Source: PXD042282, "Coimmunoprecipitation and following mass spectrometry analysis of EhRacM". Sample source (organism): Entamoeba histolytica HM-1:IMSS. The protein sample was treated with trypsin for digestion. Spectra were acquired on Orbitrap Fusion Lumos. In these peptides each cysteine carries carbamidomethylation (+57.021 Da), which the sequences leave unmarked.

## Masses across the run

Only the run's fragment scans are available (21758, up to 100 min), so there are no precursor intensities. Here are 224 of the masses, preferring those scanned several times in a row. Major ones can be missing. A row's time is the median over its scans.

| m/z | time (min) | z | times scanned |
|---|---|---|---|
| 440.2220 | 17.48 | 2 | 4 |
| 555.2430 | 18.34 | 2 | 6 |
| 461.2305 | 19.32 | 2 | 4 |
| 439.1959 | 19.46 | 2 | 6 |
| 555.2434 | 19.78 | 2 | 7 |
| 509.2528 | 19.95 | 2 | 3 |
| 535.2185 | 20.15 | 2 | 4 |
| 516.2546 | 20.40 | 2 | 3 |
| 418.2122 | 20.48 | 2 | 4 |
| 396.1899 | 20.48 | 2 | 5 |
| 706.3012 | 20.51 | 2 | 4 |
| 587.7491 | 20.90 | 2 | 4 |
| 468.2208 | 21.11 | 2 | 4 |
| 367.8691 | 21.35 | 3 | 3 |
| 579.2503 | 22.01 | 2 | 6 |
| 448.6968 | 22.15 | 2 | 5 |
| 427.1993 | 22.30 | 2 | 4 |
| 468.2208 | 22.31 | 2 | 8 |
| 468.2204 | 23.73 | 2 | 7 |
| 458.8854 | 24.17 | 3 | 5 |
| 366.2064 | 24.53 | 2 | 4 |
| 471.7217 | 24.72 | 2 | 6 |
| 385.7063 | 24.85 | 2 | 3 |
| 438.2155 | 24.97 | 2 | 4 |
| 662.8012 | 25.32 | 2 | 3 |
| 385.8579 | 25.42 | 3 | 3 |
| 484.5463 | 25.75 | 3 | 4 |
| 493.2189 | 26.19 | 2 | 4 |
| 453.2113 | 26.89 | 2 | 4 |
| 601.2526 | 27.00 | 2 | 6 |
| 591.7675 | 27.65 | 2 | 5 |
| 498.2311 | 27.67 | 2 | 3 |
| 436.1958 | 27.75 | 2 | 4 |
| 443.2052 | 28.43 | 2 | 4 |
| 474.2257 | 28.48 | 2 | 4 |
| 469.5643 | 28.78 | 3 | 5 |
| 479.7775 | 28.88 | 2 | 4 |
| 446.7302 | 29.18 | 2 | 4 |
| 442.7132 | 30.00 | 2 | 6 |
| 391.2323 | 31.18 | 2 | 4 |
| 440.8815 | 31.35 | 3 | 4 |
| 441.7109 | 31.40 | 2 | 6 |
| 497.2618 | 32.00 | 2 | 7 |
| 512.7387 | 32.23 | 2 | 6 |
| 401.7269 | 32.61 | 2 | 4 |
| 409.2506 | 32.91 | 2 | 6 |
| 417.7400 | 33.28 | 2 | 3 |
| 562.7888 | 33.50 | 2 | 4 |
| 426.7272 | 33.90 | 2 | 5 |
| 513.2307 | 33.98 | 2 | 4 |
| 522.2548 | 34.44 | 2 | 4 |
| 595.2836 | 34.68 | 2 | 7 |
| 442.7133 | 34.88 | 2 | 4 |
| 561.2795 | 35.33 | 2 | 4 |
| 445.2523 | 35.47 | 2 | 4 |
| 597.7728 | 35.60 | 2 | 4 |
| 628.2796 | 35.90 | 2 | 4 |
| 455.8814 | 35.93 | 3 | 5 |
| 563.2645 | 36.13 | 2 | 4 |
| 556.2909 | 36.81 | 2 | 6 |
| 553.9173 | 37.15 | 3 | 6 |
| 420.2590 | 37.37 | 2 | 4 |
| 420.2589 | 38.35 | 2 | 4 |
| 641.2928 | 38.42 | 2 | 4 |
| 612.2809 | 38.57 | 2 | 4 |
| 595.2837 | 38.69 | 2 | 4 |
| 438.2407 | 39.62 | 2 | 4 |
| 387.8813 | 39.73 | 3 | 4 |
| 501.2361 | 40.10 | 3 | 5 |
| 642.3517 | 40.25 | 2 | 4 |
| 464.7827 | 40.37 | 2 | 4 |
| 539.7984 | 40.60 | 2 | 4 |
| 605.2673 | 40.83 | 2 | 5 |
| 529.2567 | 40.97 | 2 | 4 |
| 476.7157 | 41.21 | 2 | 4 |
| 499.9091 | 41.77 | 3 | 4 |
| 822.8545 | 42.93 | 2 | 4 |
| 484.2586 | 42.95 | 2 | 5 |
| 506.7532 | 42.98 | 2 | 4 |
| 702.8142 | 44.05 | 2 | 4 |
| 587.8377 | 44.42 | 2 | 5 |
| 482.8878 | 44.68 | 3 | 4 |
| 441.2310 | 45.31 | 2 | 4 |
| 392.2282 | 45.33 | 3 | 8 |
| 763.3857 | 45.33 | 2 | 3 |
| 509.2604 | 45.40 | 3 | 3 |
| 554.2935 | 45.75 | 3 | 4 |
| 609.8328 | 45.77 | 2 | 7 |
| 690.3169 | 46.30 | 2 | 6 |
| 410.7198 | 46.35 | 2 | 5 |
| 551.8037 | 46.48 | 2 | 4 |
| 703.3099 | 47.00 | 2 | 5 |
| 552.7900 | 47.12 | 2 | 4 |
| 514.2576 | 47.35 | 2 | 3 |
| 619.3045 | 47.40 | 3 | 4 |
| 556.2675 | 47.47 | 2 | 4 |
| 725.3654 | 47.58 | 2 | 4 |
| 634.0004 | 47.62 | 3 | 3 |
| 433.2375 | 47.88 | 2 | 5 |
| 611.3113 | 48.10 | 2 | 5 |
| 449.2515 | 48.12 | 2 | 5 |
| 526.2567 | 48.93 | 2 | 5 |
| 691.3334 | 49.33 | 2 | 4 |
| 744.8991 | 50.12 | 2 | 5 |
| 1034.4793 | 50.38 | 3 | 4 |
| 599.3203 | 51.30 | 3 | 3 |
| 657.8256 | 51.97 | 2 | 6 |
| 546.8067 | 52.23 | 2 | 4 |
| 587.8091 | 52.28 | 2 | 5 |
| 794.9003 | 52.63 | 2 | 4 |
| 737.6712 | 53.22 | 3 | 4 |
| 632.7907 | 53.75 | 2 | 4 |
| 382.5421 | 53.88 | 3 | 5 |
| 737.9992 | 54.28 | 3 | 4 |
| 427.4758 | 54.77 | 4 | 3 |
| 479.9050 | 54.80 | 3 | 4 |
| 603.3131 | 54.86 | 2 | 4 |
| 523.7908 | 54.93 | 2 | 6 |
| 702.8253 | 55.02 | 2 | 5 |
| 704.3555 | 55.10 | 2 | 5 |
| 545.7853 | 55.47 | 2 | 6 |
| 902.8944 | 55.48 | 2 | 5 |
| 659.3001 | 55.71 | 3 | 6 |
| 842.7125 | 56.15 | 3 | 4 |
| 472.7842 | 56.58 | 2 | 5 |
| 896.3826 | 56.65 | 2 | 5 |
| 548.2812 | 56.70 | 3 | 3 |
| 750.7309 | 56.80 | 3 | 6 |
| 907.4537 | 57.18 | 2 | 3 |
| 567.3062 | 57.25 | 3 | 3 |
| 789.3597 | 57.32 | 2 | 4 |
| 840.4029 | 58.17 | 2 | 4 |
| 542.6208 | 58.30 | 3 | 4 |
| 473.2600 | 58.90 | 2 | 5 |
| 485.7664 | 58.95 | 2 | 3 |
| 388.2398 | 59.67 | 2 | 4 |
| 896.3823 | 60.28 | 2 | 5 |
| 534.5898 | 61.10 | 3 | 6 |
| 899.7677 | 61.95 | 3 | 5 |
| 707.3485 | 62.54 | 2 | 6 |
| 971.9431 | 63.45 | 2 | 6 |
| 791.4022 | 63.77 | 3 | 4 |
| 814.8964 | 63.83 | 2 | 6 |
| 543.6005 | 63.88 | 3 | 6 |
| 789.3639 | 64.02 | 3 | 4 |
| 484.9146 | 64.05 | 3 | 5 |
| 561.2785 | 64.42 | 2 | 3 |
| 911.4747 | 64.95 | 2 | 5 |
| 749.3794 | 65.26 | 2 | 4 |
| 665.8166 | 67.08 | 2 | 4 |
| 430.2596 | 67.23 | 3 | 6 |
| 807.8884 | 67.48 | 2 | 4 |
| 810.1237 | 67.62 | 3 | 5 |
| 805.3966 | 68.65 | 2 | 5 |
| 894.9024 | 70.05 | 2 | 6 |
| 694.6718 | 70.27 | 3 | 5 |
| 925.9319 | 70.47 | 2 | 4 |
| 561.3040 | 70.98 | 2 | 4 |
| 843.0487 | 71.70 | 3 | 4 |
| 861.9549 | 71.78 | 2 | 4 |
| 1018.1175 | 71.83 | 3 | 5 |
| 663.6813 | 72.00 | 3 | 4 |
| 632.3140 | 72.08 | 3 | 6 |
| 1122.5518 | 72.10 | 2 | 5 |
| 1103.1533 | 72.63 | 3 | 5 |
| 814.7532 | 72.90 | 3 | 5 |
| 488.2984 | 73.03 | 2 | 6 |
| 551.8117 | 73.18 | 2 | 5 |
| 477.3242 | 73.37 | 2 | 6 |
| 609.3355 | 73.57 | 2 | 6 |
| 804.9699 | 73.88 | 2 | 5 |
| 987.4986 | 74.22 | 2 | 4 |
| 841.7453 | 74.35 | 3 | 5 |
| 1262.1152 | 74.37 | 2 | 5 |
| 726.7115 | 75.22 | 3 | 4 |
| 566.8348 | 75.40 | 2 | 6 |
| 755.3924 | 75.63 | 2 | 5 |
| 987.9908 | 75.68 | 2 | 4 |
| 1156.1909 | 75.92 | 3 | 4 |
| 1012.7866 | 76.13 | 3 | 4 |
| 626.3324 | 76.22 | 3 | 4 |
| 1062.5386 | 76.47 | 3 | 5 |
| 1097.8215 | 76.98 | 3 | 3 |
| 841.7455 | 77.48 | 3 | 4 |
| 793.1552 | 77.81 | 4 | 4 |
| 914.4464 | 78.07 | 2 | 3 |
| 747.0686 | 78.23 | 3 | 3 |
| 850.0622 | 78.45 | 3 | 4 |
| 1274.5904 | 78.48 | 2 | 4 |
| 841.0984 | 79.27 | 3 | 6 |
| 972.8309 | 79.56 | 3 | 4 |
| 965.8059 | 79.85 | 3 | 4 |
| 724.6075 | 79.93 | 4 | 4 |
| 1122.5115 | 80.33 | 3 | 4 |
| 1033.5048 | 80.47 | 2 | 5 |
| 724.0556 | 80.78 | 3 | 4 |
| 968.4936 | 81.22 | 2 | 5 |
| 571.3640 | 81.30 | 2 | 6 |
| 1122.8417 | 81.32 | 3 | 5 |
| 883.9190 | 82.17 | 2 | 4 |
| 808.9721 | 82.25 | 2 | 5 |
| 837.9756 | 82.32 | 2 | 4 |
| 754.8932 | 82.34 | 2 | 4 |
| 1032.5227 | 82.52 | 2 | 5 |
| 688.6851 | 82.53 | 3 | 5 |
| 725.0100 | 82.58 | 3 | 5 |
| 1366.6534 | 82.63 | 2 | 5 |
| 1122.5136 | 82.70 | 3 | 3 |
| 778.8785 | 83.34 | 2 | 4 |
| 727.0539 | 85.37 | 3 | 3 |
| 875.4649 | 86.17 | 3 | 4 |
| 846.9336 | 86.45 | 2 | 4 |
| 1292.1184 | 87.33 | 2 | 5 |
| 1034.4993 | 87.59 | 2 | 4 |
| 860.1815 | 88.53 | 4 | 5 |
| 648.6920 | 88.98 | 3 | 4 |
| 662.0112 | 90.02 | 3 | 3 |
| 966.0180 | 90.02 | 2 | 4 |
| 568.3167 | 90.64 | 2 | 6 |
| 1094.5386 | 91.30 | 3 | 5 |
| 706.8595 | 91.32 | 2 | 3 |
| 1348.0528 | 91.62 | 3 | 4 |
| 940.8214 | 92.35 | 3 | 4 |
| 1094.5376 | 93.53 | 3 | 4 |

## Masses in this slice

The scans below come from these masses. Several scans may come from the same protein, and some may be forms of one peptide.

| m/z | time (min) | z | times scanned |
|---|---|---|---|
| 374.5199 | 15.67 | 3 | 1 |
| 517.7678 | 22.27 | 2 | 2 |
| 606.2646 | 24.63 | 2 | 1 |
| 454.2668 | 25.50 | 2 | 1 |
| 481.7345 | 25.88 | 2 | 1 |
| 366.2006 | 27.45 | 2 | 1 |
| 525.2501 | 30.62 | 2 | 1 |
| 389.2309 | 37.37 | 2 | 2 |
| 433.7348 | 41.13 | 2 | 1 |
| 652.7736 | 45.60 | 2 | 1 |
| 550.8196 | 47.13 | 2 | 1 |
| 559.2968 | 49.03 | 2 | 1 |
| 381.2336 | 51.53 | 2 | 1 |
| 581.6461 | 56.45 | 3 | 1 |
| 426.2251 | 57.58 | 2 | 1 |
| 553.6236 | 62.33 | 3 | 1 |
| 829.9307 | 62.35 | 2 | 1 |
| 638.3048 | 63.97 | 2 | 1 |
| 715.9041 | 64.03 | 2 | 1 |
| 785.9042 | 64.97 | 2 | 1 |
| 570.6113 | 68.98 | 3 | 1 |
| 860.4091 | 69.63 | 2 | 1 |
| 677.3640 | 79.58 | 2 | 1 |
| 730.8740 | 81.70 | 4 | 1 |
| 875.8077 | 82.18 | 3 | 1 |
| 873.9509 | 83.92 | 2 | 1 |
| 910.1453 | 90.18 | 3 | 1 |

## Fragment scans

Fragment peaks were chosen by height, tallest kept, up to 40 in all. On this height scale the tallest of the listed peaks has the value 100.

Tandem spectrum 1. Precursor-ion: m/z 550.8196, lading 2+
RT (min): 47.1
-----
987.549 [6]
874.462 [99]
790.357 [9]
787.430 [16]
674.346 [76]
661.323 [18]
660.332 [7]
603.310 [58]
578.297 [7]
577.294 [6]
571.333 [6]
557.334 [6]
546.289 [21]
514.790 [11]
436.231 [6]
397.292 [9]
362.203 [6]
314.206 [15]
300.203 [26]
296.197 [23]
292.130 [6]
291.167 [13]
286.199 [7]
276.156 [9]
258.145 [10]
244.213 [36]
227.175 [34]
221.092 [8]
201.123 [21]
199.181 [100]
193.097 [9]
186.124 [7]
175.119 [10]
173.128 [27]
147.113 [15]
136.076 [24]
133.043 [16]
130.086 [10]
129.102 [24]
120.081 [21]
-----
Putative peptide: LISIAGPSASGK (almost certain)
Interpreted peaks: 147.11 (y1), 291.17 (y3), 362.20 (y4), 546.29 (y6), 603.31 (y7), 674.35 (y8), 787.43 (y9), 874.46 (y10), 987.55 (y11), 227.18 (b2), 314.21 (b3), 129.10 (y1-H2O), 130.09 (y1-NH3), 186.12 (y2-H2O), 296.20 (b3-H2O), 199.18 (a2), 173.13 (int IS-CO), 201.12 (int IS)

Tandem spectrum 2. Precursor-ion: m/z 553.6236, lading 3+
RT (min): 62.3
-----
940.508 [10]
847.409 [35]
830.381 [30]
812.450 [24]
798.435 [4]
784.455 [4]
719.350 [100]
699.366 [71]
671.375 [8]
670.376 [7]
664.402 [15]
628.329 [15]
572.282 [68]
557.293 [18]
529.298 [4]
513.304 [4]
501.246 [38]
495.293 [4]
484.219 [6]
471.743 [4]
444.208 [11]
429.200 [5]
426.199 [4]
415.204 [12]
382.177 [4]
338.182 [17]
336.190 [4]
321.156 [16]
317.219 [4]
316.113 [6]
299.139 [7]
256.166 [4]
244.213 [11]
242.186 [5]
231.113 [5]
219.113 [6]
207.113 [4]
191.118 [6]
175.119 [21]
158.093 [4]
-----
Putative peptide: AALKEDALQFAYYR (almost certain)
Interpreted peaks: 175.12 (y1), 338.18 (y2), 501.25 (y3), 572.28 (y4), 719.35 (y5), 847.41 (y6), 256.17 (b3), 513.30 (b5), 628.33 (b6), 699.37 (b7), 812.45 (b8), 940.51 (b9), 158.09 (y1-NH3), 321.16 (y2-NH3), 484.22 (y3-NH3), 830.38 (y6-NH3), 495.29 (b5-H2O), 671.38 (a7), 784.46 (a8), 191.12 (int FA-CO), 219.11 (int FA), 242.19 (int LK), 316.11 (int EDA), 382.18 (int FAY), 429.20 (int EDAL), 444.21 (int KEDA)

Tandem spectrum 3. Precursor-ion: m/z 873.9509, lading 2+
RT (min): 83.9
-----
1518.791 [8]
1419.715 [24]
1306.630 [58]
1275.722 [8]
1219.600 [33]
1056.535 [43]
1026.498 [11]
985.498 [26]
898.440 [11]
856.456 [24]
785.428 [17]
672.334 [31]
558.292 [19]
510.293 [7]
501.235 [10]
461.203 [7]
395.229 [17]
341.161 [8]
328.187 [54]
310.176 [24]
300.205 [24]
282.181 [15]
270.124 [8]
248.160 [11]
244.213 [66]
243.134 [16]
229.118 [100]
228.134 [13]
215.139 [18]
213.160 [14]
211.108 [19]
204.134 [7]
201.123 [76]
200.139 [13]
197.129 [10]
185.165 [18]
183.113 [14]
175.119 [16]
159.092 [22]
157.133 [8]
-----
Putative peptide: EVVLSYAEAINYFTK (almost certain)
Interpreted peaks: 248.16 (y2), 395.23 (y3), 558.29 (y4), 672.33 (y5), 856.46 (y7), 985.50 (y8), 1056.54 (y9), 1219.60 (y10), 1306.63 (y11), 1419.72 (y12), 1518.79 (y13), 229.12 (b2), 328.19 (b3), 211.11 (b2-H2O), 310.18 (b3-H2O), 510.29 (b5-H2O), 201.12 (a2), 185.17 (int VL-CO), 200.14 (int IN-CO), 213.16 (int VL), 228.13 (int IN)

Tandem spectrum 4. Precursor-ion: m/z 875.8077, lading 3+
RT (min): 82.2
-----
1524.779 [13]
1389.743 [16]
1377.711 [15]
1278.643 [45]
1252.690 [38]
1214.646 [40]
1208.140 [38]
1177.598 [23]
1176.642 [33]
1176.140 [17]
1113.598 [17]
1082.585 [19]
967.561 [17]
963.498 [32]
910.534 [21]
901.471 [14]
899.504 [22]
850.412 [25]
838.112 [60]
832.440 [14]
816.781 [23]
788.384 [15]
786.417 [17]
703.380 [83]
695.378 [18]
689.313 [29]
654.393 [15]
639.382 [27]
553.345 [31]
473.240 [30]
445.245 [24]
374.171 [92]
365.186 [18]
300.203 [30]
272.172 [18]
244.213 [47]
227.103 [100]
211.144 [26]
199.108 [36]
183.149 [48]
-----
Putative peptide: LPPNGVIVM(ox)EGLHGIDEALTPAIPR (highly likely)
Interpreted peaks: 272.17 (y2), 553.35 (y5), 654.39 (y6), 967.56 (y9), 1082.59 (y10), 1252.69 (y12), 1389.74 (y13), 695.38 (y13²⁺), 1208.14 (y23²⁺), 838.11 (y24³⁺), 211.14 (b2), 1176.14 (y23-CH4SO²⁺), 183.15 (a2), 1176.64 (y23-CH4SO²⁺ iso1)

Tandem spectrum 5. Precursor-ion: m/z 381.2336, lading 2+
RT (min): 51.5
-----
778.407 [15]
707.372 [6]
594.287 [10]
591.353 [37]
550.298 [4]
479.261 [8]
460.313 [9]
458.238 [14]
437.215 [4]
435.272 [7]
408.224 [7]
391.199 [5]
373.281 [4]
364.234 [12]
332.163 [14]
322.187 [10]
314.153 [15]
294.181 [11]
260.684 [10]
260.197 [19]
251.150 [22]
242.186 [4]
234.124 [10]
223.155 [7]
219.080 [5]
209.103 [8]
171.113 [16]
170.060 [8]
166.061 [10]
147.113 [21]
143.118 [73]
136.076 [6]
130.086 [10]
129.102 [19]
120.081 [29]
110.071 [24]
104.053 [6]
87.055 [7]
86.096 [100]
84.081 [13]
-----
Putative peptide: AVMSILK (almost certain)
Interpreted peaks: 147.11 (y1), 260.20 (y2), 373.28 (y3), 460.31 (y4), 591.35 (y5), 171.11 (b2), 129.10 (y1-H2O), 130.09 (y1-NH3), 242.19 (y2-H2O), 143.12 (a2), 219.08 (int MS), 314.15 (int MSI-H2O), 332.16 (int MSI), 84.08 (imm K-NH3), 86.10 (imm L/I), 104.05 (imm M)
Likely co-fragmented peptide: LLHALDANFK [z=3] - 294.18 (y2), 364.23 (b3), 408.22 (y3), 435.27 (b4), 479.26 (y4), 594.29 (y5), 707.37 (y6), 778.41 (y7)

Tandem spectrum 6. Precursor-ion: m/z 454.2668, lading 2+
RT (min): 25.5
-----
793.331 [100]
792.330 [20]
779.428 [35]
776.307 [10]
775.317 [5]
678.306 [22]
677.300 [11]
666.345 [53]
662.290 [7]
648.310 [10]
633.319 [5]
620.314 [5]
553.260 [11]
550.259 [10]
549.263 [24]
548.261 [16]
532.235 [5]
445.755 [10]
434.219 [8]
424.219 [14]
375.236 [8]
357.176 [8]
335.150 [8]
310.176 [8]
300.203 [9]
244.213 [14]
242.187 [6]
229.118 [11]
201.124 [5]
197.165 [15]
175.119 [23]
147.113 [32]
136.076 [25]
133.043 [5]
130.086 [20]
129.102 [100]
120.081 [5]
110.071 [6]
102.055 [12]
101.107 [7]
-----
Putative peptide: KIIENYK (almost certain)
Interpreted peaks: 147.11 (y1), 310.18 (y2), 424.22 (y3), 553.26 (y4), 666.35 (y5), 779.43 (y6), 242.19 (b2), 129.10 (y1-H2O), 130.09 (y1-NH3), 101.11 (a1), 445.76 (precursor-NH3²⁺), 357.18 (int IEN), 102.06 (imm E), 136.08 (imm Y)

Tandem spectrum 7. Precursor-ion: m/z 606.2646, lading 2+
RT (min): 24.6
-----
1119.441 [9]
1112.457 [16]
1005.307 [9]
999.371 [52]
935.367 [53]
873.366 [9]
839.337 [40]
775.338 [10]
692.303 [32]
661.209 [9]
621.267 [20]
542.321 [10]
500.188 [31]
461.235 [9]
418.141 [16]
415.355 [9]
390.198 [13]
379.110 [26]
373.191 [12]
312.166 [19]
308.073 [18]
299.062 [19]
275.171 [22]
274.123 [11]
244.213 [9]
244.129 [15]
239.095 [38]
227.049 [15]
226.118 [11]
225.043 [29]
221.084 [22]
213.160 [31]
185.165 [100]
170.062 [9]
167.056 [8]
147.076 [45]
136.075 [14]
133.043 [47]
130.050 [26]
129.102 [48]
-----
Putative peptide: VLCM(ox)ACADKQ (almost certain)
Interpreted peaks: 147.08 (y1), 275.17 (y2), 390.20 (y3), 461.24 (y4), 621.27 (y5), 692.30 (y6), 839.34 (y7), 999.37 (y8), 500.19 (y8²⁺), 1112.46 (y9), 213.16 (b2), 373.19 (b3), 130.05 (y1-NH3), 775.34 (y7-CH4SO), 935.37 (y8-CH4SO), 185.17 (a2), 244.13 (int DK), 274.12 (int LC), 308.07 (int CM(ox)), 379.11 (int CM(ox)A), 418.14 (int ACAD), 133.04 (imm C(cam))

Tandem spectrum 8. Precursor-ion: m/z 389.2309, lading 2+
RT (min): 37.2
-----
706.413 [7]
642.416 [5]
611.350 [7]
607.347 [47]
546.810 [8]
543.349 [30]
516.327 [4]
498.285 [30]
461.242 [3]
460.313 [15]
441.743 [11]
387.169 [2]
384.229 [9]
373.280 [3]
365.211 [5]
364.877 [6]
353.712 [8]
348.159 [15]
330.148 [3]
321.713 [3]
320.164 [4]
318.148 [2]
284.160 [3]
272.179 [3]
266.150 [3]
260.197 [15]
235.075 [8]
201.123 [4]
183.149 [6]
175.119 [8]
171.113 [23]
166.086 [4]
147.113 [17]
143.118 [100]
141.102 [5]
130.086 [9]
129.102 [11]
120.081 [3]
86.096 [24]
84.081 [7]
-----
Relative to scan 5, the neutral mass is about 15.99 Da heavier. Recurring here: scan 5's b2, y1, y2, y3 and y4. Shifted by that mass: that scan's y5 to 607.35.
Putative peptide: AVM(ox)SILK (almost certain)
Interpreted peaks: 147.11 (y1), 260.20 (y2), 373.28 (y3), 460.31 (y4), 607.35 (y5), 706.41 (y6), 353.71 (y6²⁺), 171.11 (b2), 318.15 (b3), 129.10 (y1-H2O), 130.09 (y1-NH3), 543.35 (y5-CH4SO), 642.42 (y6-CH4SO), 321.71 (y6-CH4SO²⁺), 387.17 (b4-H2O), 143.12 (a2), 201.12 (int SI), 235.08 (int M(ox)S), 330.15 (int M(ox)SI-H2O), 348.16 (int M(ox)SI), 461.24 (int M(ox)SIL), 84.08 (imm K-NH3), 86.10 (imm L/I)

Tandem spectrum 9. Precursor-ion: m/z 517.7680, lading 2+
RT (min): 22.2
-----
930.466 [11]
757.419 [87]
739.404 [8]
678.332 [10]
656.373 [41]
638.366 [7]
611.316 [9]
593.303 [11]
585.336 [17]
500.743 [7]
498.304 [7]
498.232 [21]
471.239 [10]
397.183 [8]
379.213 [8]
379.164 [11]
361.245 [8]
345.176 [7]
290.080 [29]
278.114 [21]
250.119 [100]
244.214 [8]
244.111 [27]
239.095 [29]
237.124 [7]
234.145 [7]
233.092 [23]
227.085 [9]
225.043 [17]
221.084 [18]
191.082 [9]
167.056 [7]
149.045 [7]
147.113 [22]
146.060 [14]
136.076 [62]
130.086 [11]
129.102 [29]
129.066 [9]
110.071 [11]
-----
Putative peptide: NYTASHTLK (almost certain)
Interpreted peaks: 147.11 (y1), 361.25 (y3), 498.30 (y4), 585.34 (y5), 656.37 (y6), 757.42 (y7), 379.21 (y7²⁺), 278.11 (b2), 379.16 (b3), 129.10 (y1-H2O), 130.09 (y1-NH3), 638.37 (y6-H2O), 739.40 (y7-H2O), 250.12 (a2), 397.18 (int TASH), 110.07 (imm H), 136.08 (imm Y)

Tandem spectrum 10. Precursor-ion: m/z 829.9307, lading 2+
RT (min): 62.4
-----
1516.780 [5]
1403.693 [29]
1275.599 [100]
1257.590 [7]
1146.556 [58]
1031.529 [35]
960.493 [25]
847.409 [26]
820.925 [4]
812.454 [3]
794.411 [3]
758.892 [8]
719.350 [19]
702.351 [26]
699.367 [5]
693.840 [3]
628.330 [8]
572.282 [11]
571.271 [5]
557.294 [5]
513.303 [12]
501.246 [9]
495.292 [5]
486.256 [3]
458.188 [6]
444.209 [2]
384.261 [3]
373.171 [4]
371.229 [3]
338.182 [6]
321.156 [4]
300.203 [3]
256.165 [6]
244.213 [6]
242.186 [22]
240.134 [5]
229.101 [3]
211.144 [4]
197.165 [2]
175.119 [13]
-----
Same neutral mass as scan 2, in a different charge state and at about the same time. The peaks in common include that scan's b7, b8, y1, y2, y3, y4, y5 and y6.
Putative peptide: AALKEDALQFAYYR (almost certain)
Interpreted peaks: 175.12 (y1), 338.18 (y2), 501.25 (y3), 572.28 (y4), 719.35 (y5), 847.41 (y6), 960.49 (y7), 1031.53 (y8), 1146.56 (y9), 1275.60 (y10), 1403.69 (y11), 702.35 (y11²⁺), 1516.78 (y12), 758.89 (y12²⁺), 794.41 (y13²⁺), 256.17 (b3), 384.26 (b4), 513.30 (b5), 628.33 (b6), 699.37 (b7), 812.45 (b8), 321.16 (y2-NH3), 1257.59 (y10-H2O), 693.84 (y11-NH3²⁺), 495.29 (b5-H2O), 820.93 (precursor-H2O²⁺), 242.19 (int LK), 371.23 (int LKE), 373.17 (int KED), 444.21 (int KEDA), 486.26 (int LKED)

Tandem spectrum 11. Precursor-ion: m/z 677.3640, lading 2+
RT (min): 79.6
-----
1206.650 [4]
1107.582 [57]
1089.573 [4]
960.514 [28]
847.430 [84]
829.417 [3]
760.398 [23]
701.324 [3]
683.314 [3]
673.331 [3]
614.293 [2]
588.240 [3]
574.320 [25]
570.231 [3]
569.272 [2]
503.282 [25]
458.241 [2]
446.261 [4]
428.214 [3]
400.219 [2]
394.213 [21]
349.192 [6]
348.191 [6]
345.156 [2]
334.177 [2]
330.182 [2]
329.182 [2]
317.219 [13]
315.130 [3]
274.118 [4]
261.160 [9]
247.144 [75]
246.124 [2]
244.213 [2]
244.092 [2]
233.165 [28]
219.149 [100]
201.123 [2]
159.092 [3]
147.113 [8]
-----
Putative peptide: FVFISWAGEGIK (almost certain)
Interpreted peaks: 147.11 (y1), 317.22 (y3), 446.26 (y4), 503.28 (y5), 574.32 (y6), 760.40 (y7), 847.43 (y8), 960.51 (y9), 1107.58 (y10), 1206.65 (y11), 247.14 (b2), 394.21 (b3), 829.42 (y8-H2O), 1089.57 (y10-H2O), 219.15 (a2), 201.12 (int IS), 233.17 (int FI-CO), 244.09 (int GEG), 246.12 (int SW-CO), 261.16 (int FI), 274.12 (int SW), 315.13 (int AGEG), 330.18 (int FIS-H2O), 345.16 (int SWA), 348.19 (int FIS), 458.24 (int ISWA), 159.09 (imm W)

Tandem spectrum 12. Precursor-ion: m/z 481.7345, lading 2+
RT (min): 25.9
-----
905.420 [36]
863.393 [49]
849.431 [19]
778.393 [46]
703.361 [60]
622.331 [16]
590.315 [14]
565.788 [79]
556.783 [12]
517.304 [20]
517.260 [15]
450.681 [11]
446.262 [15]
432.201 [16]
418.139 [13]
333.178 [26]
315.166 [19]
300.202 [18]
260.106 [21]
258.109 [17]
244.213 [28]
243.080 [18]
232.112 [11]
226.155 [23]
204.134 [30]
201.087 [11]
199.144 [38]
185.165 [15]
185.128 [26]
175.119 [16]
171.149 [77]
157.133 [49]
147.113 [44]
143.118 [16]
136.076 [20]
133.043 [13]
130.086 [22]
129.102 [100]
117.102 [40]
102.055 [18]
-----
Putative peptide: VCGEAIEGK (almost certain)
Interpreted peaks: 147.11 (y1), 204.13 (y2), 333.18 (y3), 446.26 (y4), 517.30 (y5), 703.36 (y7), 863.39 (y8), 432.20 (y8²⁺), 260.11 (b2), 129.10 (y1-H2O), 130.09 (y1-NH3), 315.17 (y3-H2O), 232.11 (a2), 258.11 (int GEA), 418.14 (int CGEA), 102.06 (imm E), 133.04 (imm C(cam))

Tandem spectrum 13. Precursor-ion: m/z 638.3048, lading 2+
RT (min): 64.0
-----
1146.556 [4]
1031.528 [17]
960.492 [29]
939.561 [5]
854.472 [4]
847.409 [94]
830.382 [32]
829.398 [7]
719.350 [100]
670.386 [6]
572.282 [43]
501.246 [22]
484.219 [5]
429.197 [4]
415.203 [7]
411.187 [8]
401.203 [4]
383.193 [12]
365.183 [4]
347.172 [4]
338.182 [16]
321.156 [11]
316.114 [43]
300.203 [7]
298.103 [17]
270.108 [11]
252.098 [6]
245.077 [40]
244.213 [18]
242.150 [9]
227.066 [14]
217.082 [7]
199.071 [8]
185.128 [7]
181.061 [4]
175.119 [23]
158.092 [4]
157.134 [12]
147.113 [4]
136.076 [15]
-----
Relative to scan 10, this peptide measures about 383.25 Da lighter. Shared peaks include scan 10's y2, y3, y4, y5, y6, y7, y8 and y9. Shifted by that mass: scan 10's b6 to 245.08 (b2 here), b7 to 316.11 (b3 here), b8 to 429.20 (b4 here).
Putative peptide: EDALQFAYYR (almost certain)
Interpreted peaks: 175.12 (y1), 338.18 (y2), 501.25 (y3), 572.28 (y4), 719.35 (y5), 847.41 (y6), 960.49 (y7), 1031.53 (y8), 1146.56 (y9), 245.08 (b2), 316.11 (b3), 429.20 (b4), 158.09 (y1-NH3), 321.16 (y2-NH3), 484.22 (y3-NH3), 830.38 (y6-NH3), 227.07 (b2-H2O), 298.10 (b3-H2O), 411.19 (b4-H2O), 217.08 (a2), 401.20 (a4), 157.13 (int AL-CO), 185.13 (int AL), 242.15 (int LQ), 347.17 (int QFA), 136.08 (imm Y)

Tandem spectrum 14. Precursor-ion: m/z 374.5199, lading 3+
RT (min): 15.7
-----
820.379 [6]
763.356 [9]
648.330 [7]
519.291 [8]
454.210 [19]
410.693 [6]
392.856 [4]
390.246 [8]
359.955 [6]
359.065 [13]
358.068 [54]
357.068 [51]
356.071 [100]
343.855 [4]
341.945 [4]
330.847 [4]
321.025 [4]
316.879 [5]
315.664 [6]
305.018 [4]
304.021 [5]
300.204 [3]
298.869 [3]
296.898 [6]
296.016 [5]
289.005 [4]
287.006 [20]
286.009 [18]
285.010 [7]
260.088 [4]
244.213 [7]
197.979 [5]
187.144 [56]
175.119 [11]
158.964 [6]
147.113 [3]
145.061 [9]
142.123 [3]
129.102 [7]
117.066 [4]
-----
Putative peptide: TISGDEESKR (almost certain)
Interpreted peaks: 175.12 (y1), 390.25 (y3), 519.29 (y4), 648.33 (y5), 763.36 (y6), 820.38 (y7), 410.69 (y7²⁺), 454.21 (y8²⁺), 315.66 (y5-H2O²⁺), 187.14 (a2), 260.09 (int SGD)

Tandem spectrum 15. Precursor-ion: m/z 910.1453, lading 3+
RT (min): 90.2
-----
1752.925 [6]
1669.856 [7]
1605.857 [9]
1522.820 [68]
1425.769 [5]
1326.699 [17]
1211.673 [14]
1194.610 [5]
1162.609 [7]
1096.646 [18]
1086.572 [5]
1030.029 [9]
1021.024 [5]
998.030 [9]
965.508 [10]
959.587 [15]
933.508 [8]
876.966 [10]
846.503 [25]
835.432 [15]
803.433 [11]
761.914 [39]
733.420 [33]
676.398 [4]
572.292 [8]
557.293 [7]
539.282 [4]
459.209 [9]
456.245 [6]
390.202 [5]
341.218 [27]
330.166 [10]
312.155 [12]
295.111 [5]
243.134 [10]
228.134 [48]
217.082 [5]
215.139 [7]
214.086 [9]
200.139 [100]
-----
Putative peptide: NLLDTLELFM(ox)PVDDHLIGSTSLIR (almost certain)
Interpreted peaks: 676.40 (y6), 733.42 (y7), 846.50 (y8), 959.59 (y9), 1096.65 (y10), 1211.67 (y11), 1326.70 (y12), 1425.77 (y13), 1522.82 (y14), 761.91 (y14²⁺), 1669.86 (y15), 835.43 (y15²⁺), 965.51 (y17²⁺), 1030.03 (y18²⁺), 1086.57 (y19²⁺), 1194.61 (y21²⁺), 228.13 (b2), 341.22 (b3), 456.25 (b4), 557.29 (b5), 1605.86 (y15-CH4SO), 803.43 (y15-CH4SO²⁺), 1752.93 (y16-CH4SO), 933.51 (y17-CH4SO²⁺), 998.03 (y18-CH4SO²⁺), 1021.02 (y18-H2O²⁺), 1162.61 (y21-CH4SO²⁺), 539.28 (b5-H2O), 200.14 (a2), 215.14 (int TL), 217.08 (int DT), 243.13 (int LE), 295.11 (int FM(ox)), 312.16 (int PVD), 330.17 (int LDT), 390.20 (int ELF), 459.21 (int DTLE)

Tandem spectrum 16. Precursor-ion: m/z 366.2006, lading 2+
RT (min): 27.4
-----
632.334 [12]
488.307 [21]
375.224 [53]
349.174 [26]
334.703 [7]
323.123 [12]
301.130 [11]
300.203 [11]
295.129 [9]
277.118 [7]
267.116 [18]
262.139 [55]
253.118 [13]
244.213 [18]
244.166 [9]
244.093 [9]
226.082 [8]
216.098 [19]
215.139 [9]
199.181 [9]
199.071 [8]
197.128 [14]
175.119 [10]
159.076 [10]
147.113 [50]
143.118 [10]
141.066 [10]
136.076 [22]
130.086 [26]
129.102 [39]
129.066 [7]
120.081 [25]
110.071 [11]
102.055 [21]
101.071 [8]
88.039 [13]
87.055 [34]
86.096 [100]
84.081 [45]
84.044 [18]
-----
Putative peptide: none found

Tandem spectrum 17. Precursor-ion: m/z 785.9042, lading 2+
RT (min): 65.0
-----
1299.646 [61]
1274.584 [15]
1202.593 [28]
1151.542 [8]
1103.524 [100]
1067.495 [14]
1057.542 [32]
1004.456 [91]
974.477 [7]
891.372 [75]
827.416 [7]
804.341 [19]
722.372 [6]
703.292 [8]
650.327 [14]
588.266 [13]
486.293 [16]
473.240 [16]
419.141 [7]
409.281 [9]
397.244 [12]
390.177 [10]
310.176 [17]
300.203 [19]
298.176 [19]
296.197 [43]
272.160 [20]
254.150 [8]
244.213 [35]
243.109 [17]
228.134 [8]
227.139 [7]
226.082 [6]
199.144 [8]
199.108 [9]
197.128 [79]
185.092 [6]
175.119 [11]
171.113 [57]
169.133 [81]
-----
Putative peptide: GITPVVLSTDDYYK (almost certain)
Interpreted peaks: 310.18 (y2), 473.24 (y3), 588.27 (y4), 703.29 (y5), 804.34 (y6), 891.37 (y7), 1004.46 (y8), 1103.52 (y9), 1202.59 (y10), 1299.65 (y11), 650.33 (y11²⁺), 171.11 (b2), 272.16 (b3), 254.15 (b3-H2O), 169.13 (int PV-CO), 197.13 (int PV), 199.11 (int TP), 199.14 (int VV), 296.20 (int PVV), 298.18 (int TPV), 397.24 (int TPVV), 409.28 (int PVVL), 419.14 (int STDD)

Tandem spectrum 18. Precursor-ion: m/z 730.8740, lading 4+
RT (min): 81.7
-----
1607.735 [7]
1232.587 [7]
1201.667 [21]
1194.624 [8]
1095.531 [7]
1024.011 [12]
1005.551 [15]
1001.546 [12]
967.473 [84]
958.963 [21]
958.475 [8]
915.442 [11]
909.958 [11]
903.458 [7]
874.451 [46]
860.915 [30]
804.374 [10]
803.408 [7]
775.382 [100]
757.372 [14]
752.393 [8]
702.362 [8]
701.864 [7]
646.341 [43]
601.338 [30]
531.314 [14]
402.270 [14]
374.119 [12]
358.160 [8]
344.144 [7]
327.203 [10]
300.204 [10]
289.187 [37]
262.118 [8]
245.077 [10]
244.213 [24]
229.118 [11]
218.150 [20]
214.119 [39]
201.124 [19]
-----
Putative peptide: NVINNFHIELHATSLDDLVEDEIAAK (almost certain)
Interpreted peaks: 218.15 (y2), 289.19 (y3), 402.27 (y4), 531.31 (y5), 646.34 (y6), 775.38 (y7), 874.45 (y8), 214.12 (b2), 327.20 (b3), 702.36 (b6), 1194.62 (b10), 701.86 (b12²⁺), 752.39 (b13²⁺), 909.96 (b16²⁺), 967.47 (b17²⁺), 1024.01 (b18²⁺), 201.12 (y2-NH3), 757.37 (y7-H2O), 958.48 (b17-H2O²⁺), 958.96 (b17-NH3²⁺), 229.12 (int LD), 245.08 (int ED), 262.12 (int NF), 344.14 (int LDD), 358.16 (int DEI), 374.12 (int EDE)

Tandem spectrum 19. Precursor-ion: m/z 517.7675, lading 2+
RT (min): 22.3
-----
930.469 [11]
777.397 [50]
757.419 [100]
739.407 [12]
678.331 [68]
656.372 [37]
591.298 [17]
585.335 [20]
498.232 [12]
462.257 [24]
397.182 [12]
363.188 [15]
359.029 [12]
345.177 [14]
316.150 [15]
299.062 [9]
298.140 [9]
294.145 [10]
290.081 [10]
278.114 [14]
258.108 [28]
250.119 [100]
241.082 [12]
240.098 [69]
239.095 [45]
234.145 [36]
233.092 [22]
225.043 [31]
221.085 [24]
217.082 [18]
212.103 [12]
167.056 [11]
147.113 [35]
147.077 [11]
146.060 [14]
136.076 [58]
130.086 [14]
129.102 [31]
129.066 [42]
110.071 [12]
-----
Same precursor as scan 9 and at about the same time. The peaks in common include scan 9's b2, y1, y5, y6 and y7.
Putative peptide: NYTASHTLK (almost certain)
Interpreted peaks: 147.11 (y1), 585.34 (y5), 656.37 (y6), 757.42 (y7), 278.11 (b2), 129.10 (y1-H2O), 130.09 (y1-NH3), 739.41 (y7-H2O), 250.12 (a2), 397.18 (int TASH), 110.07 (imm H), 136.08 (imm Y)

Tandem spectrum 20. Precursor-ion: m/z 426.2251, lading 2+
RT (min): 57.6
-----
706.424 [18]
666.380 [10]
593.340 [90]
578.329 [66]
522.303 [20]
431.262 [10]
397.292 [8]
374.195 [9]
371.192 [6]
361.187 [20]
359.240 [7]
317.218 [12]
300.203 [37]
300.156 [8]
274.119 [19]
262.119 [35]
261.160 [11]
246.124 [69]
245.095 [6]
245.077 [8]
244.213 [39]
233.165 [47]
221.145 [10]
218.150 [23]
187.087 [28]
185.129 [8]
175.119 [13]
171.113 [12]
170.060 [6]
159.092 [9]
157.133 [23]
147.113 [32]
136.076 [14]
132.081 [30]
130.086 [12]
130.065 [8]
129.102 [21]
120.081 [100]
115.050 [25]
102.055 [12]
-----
Putative peptide: SWFNVAK (almost certain)
Interpreted peaks: 147.11 (y1), 218.15 (y2), 317.22 (y3), 431.26 (y4), 578.33 (y5), 274.12 (b2), 129.10 (y1-H2O), 130.09 (y1-NH3), 374.20 (y6-NH3²⁺), 246.12 (a2), 361.19 (int FNV), 120.08 (imm F), 159.09 (imm W)

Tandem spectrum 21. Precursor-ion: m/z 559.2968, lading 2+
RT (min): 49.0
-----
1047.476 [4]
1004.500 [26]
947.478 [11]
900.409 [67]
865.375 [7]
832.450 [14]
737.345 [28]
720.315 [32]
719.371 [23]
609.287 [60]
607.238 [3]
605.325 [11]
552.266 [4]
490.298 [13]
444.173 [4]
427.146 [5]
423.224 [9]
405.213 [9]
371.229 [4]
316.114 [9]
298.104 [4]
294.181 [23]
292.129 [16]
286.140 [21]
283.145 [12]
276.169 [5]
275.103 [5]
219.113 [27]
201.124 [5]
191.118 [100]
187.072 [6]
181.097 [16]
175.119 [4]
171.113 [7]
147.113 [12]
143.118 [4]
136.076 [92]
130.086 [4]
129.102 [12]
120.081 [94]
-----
Putative peptide: LGDLNDTLTR (almost certain)
Interpreted peaks: 175.12 (y1), 276.17 (y2), 490.30 (y4), 605.33 (y5), 719.37 (y6), 832.45 (y7), 947.48 (y8), 1004.50 (y9), 171.11 (b2), 286.14 (b3), 143.12 (a2)
Likely co-fragmented peptide: AFYQGEEFK [z=2] - 147.11 (y1), 219.11 (b2), 294.18 (y2), 423.22 (y3), 552.27 (y4), 609.29 (y5), 737.35 (y6), 900.41 (y7), 1047.48 (y8)

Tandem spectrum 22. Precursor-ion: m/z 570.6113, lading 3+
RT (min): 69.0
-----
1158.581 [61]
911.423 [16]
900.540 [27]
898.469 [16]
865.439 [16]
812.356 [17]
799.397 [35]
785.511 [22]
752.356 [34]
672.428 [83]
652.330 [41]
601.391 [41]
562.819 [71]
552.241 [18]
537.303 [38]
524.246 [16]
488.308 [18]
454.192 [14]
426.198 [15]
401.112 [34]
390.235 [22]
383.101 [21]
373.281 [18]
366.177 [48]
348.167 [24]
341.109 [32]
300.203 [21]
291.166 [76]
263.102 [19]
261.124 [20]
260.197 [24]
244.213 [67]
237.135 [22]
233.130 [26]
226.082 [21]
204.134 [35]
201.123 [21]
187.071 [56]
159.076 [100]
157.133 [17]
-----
Putative peptide: GEEVHPYVFDFVSGK (almost certain)
Interpreted peaks: 204.13 (y2), 291.17 (y3), 390.24 (y4), 537.30 (y5), 652.33 (y6), 799.40 (y7), 898.47 (y8), 1158.58 (y10), 187.07 (b2), 552.24 (b5), 812.36 (b7), 911.42 (b8), 159.08 (a2), 524.25 (a5), 233.13 (int PY-CO), 237.14 (int VH), 261.12 (int PY), 263.10 (int FD), 348.17 (int EVH-H2O), 366.18 (int EVH)

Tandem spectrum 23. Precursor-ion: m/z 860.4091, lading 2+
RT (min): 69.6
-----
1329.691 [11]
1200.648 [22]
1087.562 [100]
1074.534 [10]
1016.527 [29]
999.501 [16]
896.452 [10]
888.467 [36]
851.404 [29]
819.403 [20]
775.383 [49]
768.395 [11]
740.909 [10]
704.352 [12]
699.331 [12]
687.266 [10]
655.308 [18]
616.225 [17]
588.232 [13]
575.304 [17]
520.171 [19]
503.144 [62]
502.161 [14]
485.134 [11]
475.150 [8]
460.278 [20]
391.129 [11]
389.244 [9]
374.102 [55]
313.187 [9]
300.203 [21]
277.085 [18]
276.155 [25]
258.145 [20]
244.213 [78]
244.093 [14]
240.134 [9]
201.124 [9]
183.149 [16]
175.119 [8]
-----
Putative peptide: QDM(ox)EIAQIAEDAIEK (almost certain)
Interpreted peaks: 276.16 (y2), 389.24 (y3), 460.28 (y4), 575.30 (y5), 704.35 (y6), 775.38 (y7), 888.47 (y8), 1016.53 (y9), 1087.56 (y10), 1200.65 (y11), 1329.69 (y12), 244.09 (b2), 391.13 (b3), 520.17 (b4), 258.15 (y2-H2O), 999.50 (y9-NH3), 374.10 (b3-NH3), 502.16 (b4-H2O), 503.14 (b4-NH3), 616.23 (b5-NH3), 687.27 (b6-NH3), 851.40 (precursor-H2O²⁺), 277.09 (int M(ox)E), 313.19 (int IAQ)

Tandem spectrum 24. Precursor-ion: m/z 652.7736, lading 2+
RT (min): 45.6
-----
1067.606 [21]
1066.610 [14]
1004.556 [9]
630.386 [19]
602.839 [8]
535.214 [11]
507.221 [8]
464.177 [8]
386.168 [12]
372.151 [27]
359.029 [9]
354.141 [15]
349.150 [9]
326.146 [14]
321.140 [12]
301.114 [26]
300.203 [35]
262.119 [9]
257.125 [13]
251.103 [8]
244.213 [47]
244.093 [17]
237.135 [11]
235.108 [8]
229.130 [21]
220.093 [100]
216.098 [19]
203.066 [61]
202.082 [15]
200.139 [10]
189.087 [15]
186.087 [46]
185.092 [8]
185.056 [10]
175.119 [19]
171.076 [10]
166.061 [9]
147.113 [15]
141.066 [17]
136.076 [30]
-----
Putative peptide: AGGADYSFNTTSN (almost certain)
Interpreted peaks: 220.09 (y2), 321.14 (y3), 186.09 (b3), 257.13 (b4), 372.15 (b5), 535.21 (b6), 202.08 (y2-H2O), 203.07 (y2-NH3), 354.14 (b5-H2O), 229.13 (a4), 507.22 (a6), 171.08 (int TS-H2O), 189.09 (int TS), 216.10 (int NT), 235.11 (int SF), 244.09 (int GAD), 251.10 (int YS), 262.12 (int FN), 301.11 (int GGAD), 349.15 (int SFN), 136.08 (imm Y)

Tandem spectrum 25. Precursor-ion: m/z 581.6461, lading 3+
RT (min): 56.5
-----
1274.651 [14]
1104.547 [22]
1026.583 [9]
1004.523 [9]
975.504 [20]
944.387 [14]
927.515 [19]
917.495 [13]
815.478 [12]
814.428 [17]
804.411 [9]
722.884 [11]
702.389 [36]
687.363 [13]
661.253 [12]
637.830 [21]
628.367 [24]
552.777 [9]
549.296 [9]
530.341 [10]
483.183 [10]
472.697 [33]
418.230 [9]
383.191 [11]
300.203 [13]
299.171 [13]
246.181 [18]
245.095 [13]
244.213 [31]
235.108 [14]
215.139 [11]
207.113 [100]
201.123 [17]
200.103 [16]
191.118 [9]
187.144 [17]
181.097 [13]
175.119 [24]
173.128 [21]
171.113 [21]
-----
Putative peptide: VAQAVGIECIGDLNKR (almost certain)
Interpreted peaks: 175.12 (y1), 530.34 (y4), 702.39 (y6), 815.48 (y7), 975.50 (y8), 1104.55 (y9), 552.78 (y9²⁺), 1274.65 (y11), 637.83 (y11²⁺), 687.36 (y12²⁺), 722.88 (y13²⁺), 171.11 (b2), 299.17 (b3)
Likely co-fragmented peptide: SFEDTHVIGEPIGDVK [z=3] - 235.11 (b2), 246.18 (y2), 418.23 (y4), 628.37 (y6), 814.43 (y8), 927.52 (y9), 1026.58 (y10)

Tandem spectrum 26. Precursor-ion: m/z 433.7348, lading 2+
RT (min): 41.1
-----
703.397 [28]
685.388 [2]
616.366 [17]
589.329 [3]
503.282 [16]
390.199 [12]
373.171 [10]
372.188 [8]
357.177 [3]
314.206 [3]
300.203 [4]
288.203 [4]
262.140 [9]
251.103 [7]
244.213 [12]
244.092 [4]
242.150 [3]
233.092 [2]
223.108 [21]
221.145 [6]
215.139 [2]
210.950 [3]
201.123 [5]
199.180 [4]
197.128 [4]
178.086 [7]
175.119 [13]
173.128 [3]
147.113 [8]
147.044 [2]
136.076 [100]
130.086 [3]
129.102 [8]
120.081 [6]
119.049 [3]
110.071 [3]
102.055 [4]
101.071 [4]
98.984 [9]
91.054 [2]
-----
Putative peptide: YSLIQDK (almost certain)
Interpreted peaks: 147.11 (y1), 262.14 (y2), 390.20 (y3), 503.28 (y4), 616.37 (y5), 703.40 (y6), 251.10 (b2), 129.10 (y1-H2O), 130.09 (y1-NH3), 372.19 (y3-H2O), 373.17 (y3-NH3), 685.39 (y6-H2O), 233.09 (b2-H2O), 223.11 (a2), 173.13 (int SL-CO), 201.12 (int SL), 242.15 (int IQ), 244.09 (int QD), 314.21 (int SLI), 357.18 (int IQD), 101.07 (imm Q), 136.08 (imm Y)

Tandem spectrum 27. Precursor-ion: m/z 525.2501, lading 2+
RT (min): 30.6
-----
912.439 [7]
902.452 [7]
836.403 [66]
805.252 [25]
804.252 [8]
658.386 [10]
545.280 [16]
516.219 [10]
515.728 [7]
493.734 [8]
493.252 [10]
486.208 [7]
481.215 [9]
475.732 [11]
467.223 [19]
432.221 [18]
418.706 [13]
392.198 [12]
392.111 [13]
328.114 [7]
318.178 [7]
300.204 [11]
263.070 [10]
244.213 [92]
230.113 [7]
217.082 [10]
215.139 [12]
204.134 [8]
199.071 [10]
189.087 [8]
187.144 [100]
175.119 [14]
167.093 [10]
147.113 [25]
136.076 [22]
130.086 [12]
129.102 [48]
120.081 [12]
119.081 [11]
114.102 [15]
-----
Putative peptide: M(ox)DELINGNK (highly likely)
Interpreted peaks: 147.11 (y1), 318.18 (y3), 432.22 (y4), 658.39 (y6), 902.45 (y8), 263.07 (b2), 392.11 (b3), 129.10 (y1-H2O), 130.09 (y1-NH3), 199.07 (b2-CH4SO), 328.11 (b3-CH4SO), 493.25 (precursor-CH4SO²⁺)

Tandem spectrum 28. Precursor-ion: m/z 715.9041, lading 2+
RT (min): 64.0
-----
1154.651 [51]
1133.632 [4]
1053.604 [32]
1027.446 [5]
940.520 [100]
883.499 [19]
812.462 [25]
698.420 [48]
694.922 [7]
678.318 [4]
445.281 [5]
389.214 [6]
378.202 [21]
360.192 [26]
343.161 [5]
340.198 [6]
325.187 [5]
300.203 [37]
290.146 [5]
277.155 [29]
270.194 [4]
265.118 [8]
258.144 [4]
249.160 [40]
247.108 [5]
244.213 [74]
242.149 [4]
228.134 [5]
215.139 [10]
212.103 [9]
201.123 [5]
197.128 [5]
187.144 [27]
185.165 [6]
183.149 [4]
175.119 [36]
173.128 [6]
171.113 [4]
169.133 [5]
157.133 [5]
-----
Putative peptide: IYTIGANPIVVDR (almost certain)
Interpreted peaks: 175.12 (y1), 290.15 (y2), 389.21 (y3), 698.42 (y6), 812.46 (y7), 883.50 (y8), 940.52 (y9), 1053.60 (y10), 1154.65 (y11), 277.16 (b2), 378.20 (b3), 360.19 (b3-H2O), 249.16 (a2), 171.11 (int IG), 187.14 (int TI-CO), 197.13 (int TI-H2O), 212.10 (int NP), 215.14 (int TI), 242.15 (int IGA), 247.11 (int YT-H2O), 265.12 (int YT), 325.19 (int NPI)

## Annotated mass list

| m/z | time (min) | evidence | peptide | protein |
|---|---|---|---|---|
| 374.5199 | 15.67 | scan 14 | TISGDEESKR | EHI_168340 |
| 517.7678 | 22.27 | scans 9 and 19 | NYTASHTLK | Phosphoribulokinase /uridine kinase family protein (C4LYS1) |
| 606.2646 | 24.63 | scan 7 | VLCM(ox)ACADKQ | LIM zinc finger domain containing protein (C4LWJ6) |
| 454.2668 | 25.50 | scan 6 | KIIENYK | Phosphoribulokinase /uridine kinase family protein (C4LYS1) |
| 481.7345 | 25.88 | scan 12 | VCGEAIEGK | LIM zinc finger domain containing protein (C4LWJ6) |
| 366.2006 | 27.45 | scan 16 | unknown | - |
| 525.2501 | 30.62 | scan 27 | M(ox)DELINGNK | Phosphoribulokinase /uridine kinase family protein (C4LYS1) |
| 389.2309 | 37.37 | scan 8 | AVM(ox)SILK | EHI_168340 |
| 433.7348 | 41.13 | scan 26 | YSLIQDK | Phosphoribulokinase /uridine kinase family protein (C4LYS1) |
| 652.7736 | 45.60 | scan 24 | AGGADYSFNTTSN | EHI_168340 |
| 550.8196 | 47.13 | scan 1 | LISIAGPSASGK | Phosphoribulokinase /uridine kinase family protein (C4LYS1) |
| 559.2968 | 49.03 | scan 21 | LGDLNDTLTR | Phosphoribulokinase /uridine kinase family protein (C4LYS1) |
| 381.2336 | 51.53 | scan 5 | AVMSILK | EHI_168340 |
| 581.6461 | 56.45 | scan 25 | VAQAVGIECIGDLNKR | Phosphoribulokinase /uridine kinase family protein (C4LYS1) |
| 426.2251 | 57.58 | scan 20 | SWFNVAK | Phosphoribulokinase /uridine kinase family protein (C4LYS1) |
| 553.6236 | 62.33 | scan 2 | AALKEDALQFAYYR | EHI_168340 |
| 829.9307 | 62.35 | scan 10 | AALKEDALQFAYYR | EHI_168340 |
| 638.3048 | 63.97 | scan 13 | EDALQFAYYR | EHI_168340 |
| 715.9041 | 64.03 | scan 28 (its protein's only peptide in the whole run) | IYTIGANPIVVDR | UDENN domain-containing protein (C4M7Q3) (rests on one peptide) |
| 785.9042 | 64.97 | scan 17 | GITPVVLSTDDYYK | Phosphoribulokinase /uridine kinase family protein (C4LYS1) |
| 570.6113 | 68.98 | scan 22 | GEEVHPYVFDFVSGK | Phosphoribulokinase /uridine kinase family protein (C4LYS1) |
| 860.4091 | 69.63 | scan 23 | QDM(ox)EIAQIAEDAIEK | Phosphoribulokinase /uridine kinase family protein (C4LYS1) |
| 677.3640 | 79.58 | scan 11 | FVFISWAGEGIK | EHI_168340 |
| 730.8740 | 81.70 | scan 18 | NVINNFHIELHATSLDDLVEDEIAAK | EHI_168340 |
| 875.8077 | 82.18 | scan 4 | LPPNGVIVM(ox)EGLHGIDEALTPAIPR | Phosphoribulokinase /uridine kinase family protein (C4LYS1) |
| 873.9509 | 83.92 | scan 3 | EVVLSYAEAINYFTK | Phosphoribulokinase /uridine kinase family protein (C4LYS1) |
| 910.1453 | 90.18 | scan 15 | NLLDTLELFM(ox)PVDDHLIGSTSLIR | Phosphoribulokinase /uridine kinase family protein (C4LYS1) |

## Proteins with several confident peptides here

- Scans 1, 3, 4, 6, 9, 15, 17, 19, 20, 21, 22, 23, 25, 26 and 27: 14 peptides of Phosphoribulokinase /uridine kinase family protein (EHI_004610, C4LYS1). These scans cover residues 149-157, 161-175, 252-258, 263-278, 294-308, 316-327, 342-355, 378-387, 391-412, 416-440, 481-496 and 547-570 of its 579 residues.
- Scans 2, 5, 8, 10, 11, 13, 14, 18 and 24: 7 peptides of Coactosin (EHI_168340, C4M4P4). These scans cover residues 53-76, 79-90, 96-102, 107-132 and 136-148 of its 148 residues.
- Scans 7 and 12: 2 peptides of LIM zinc finger domain containing protein (EHI_069060, C4LWJ6). These scans cover residues 65-73 and 108-117 of its 117 residues.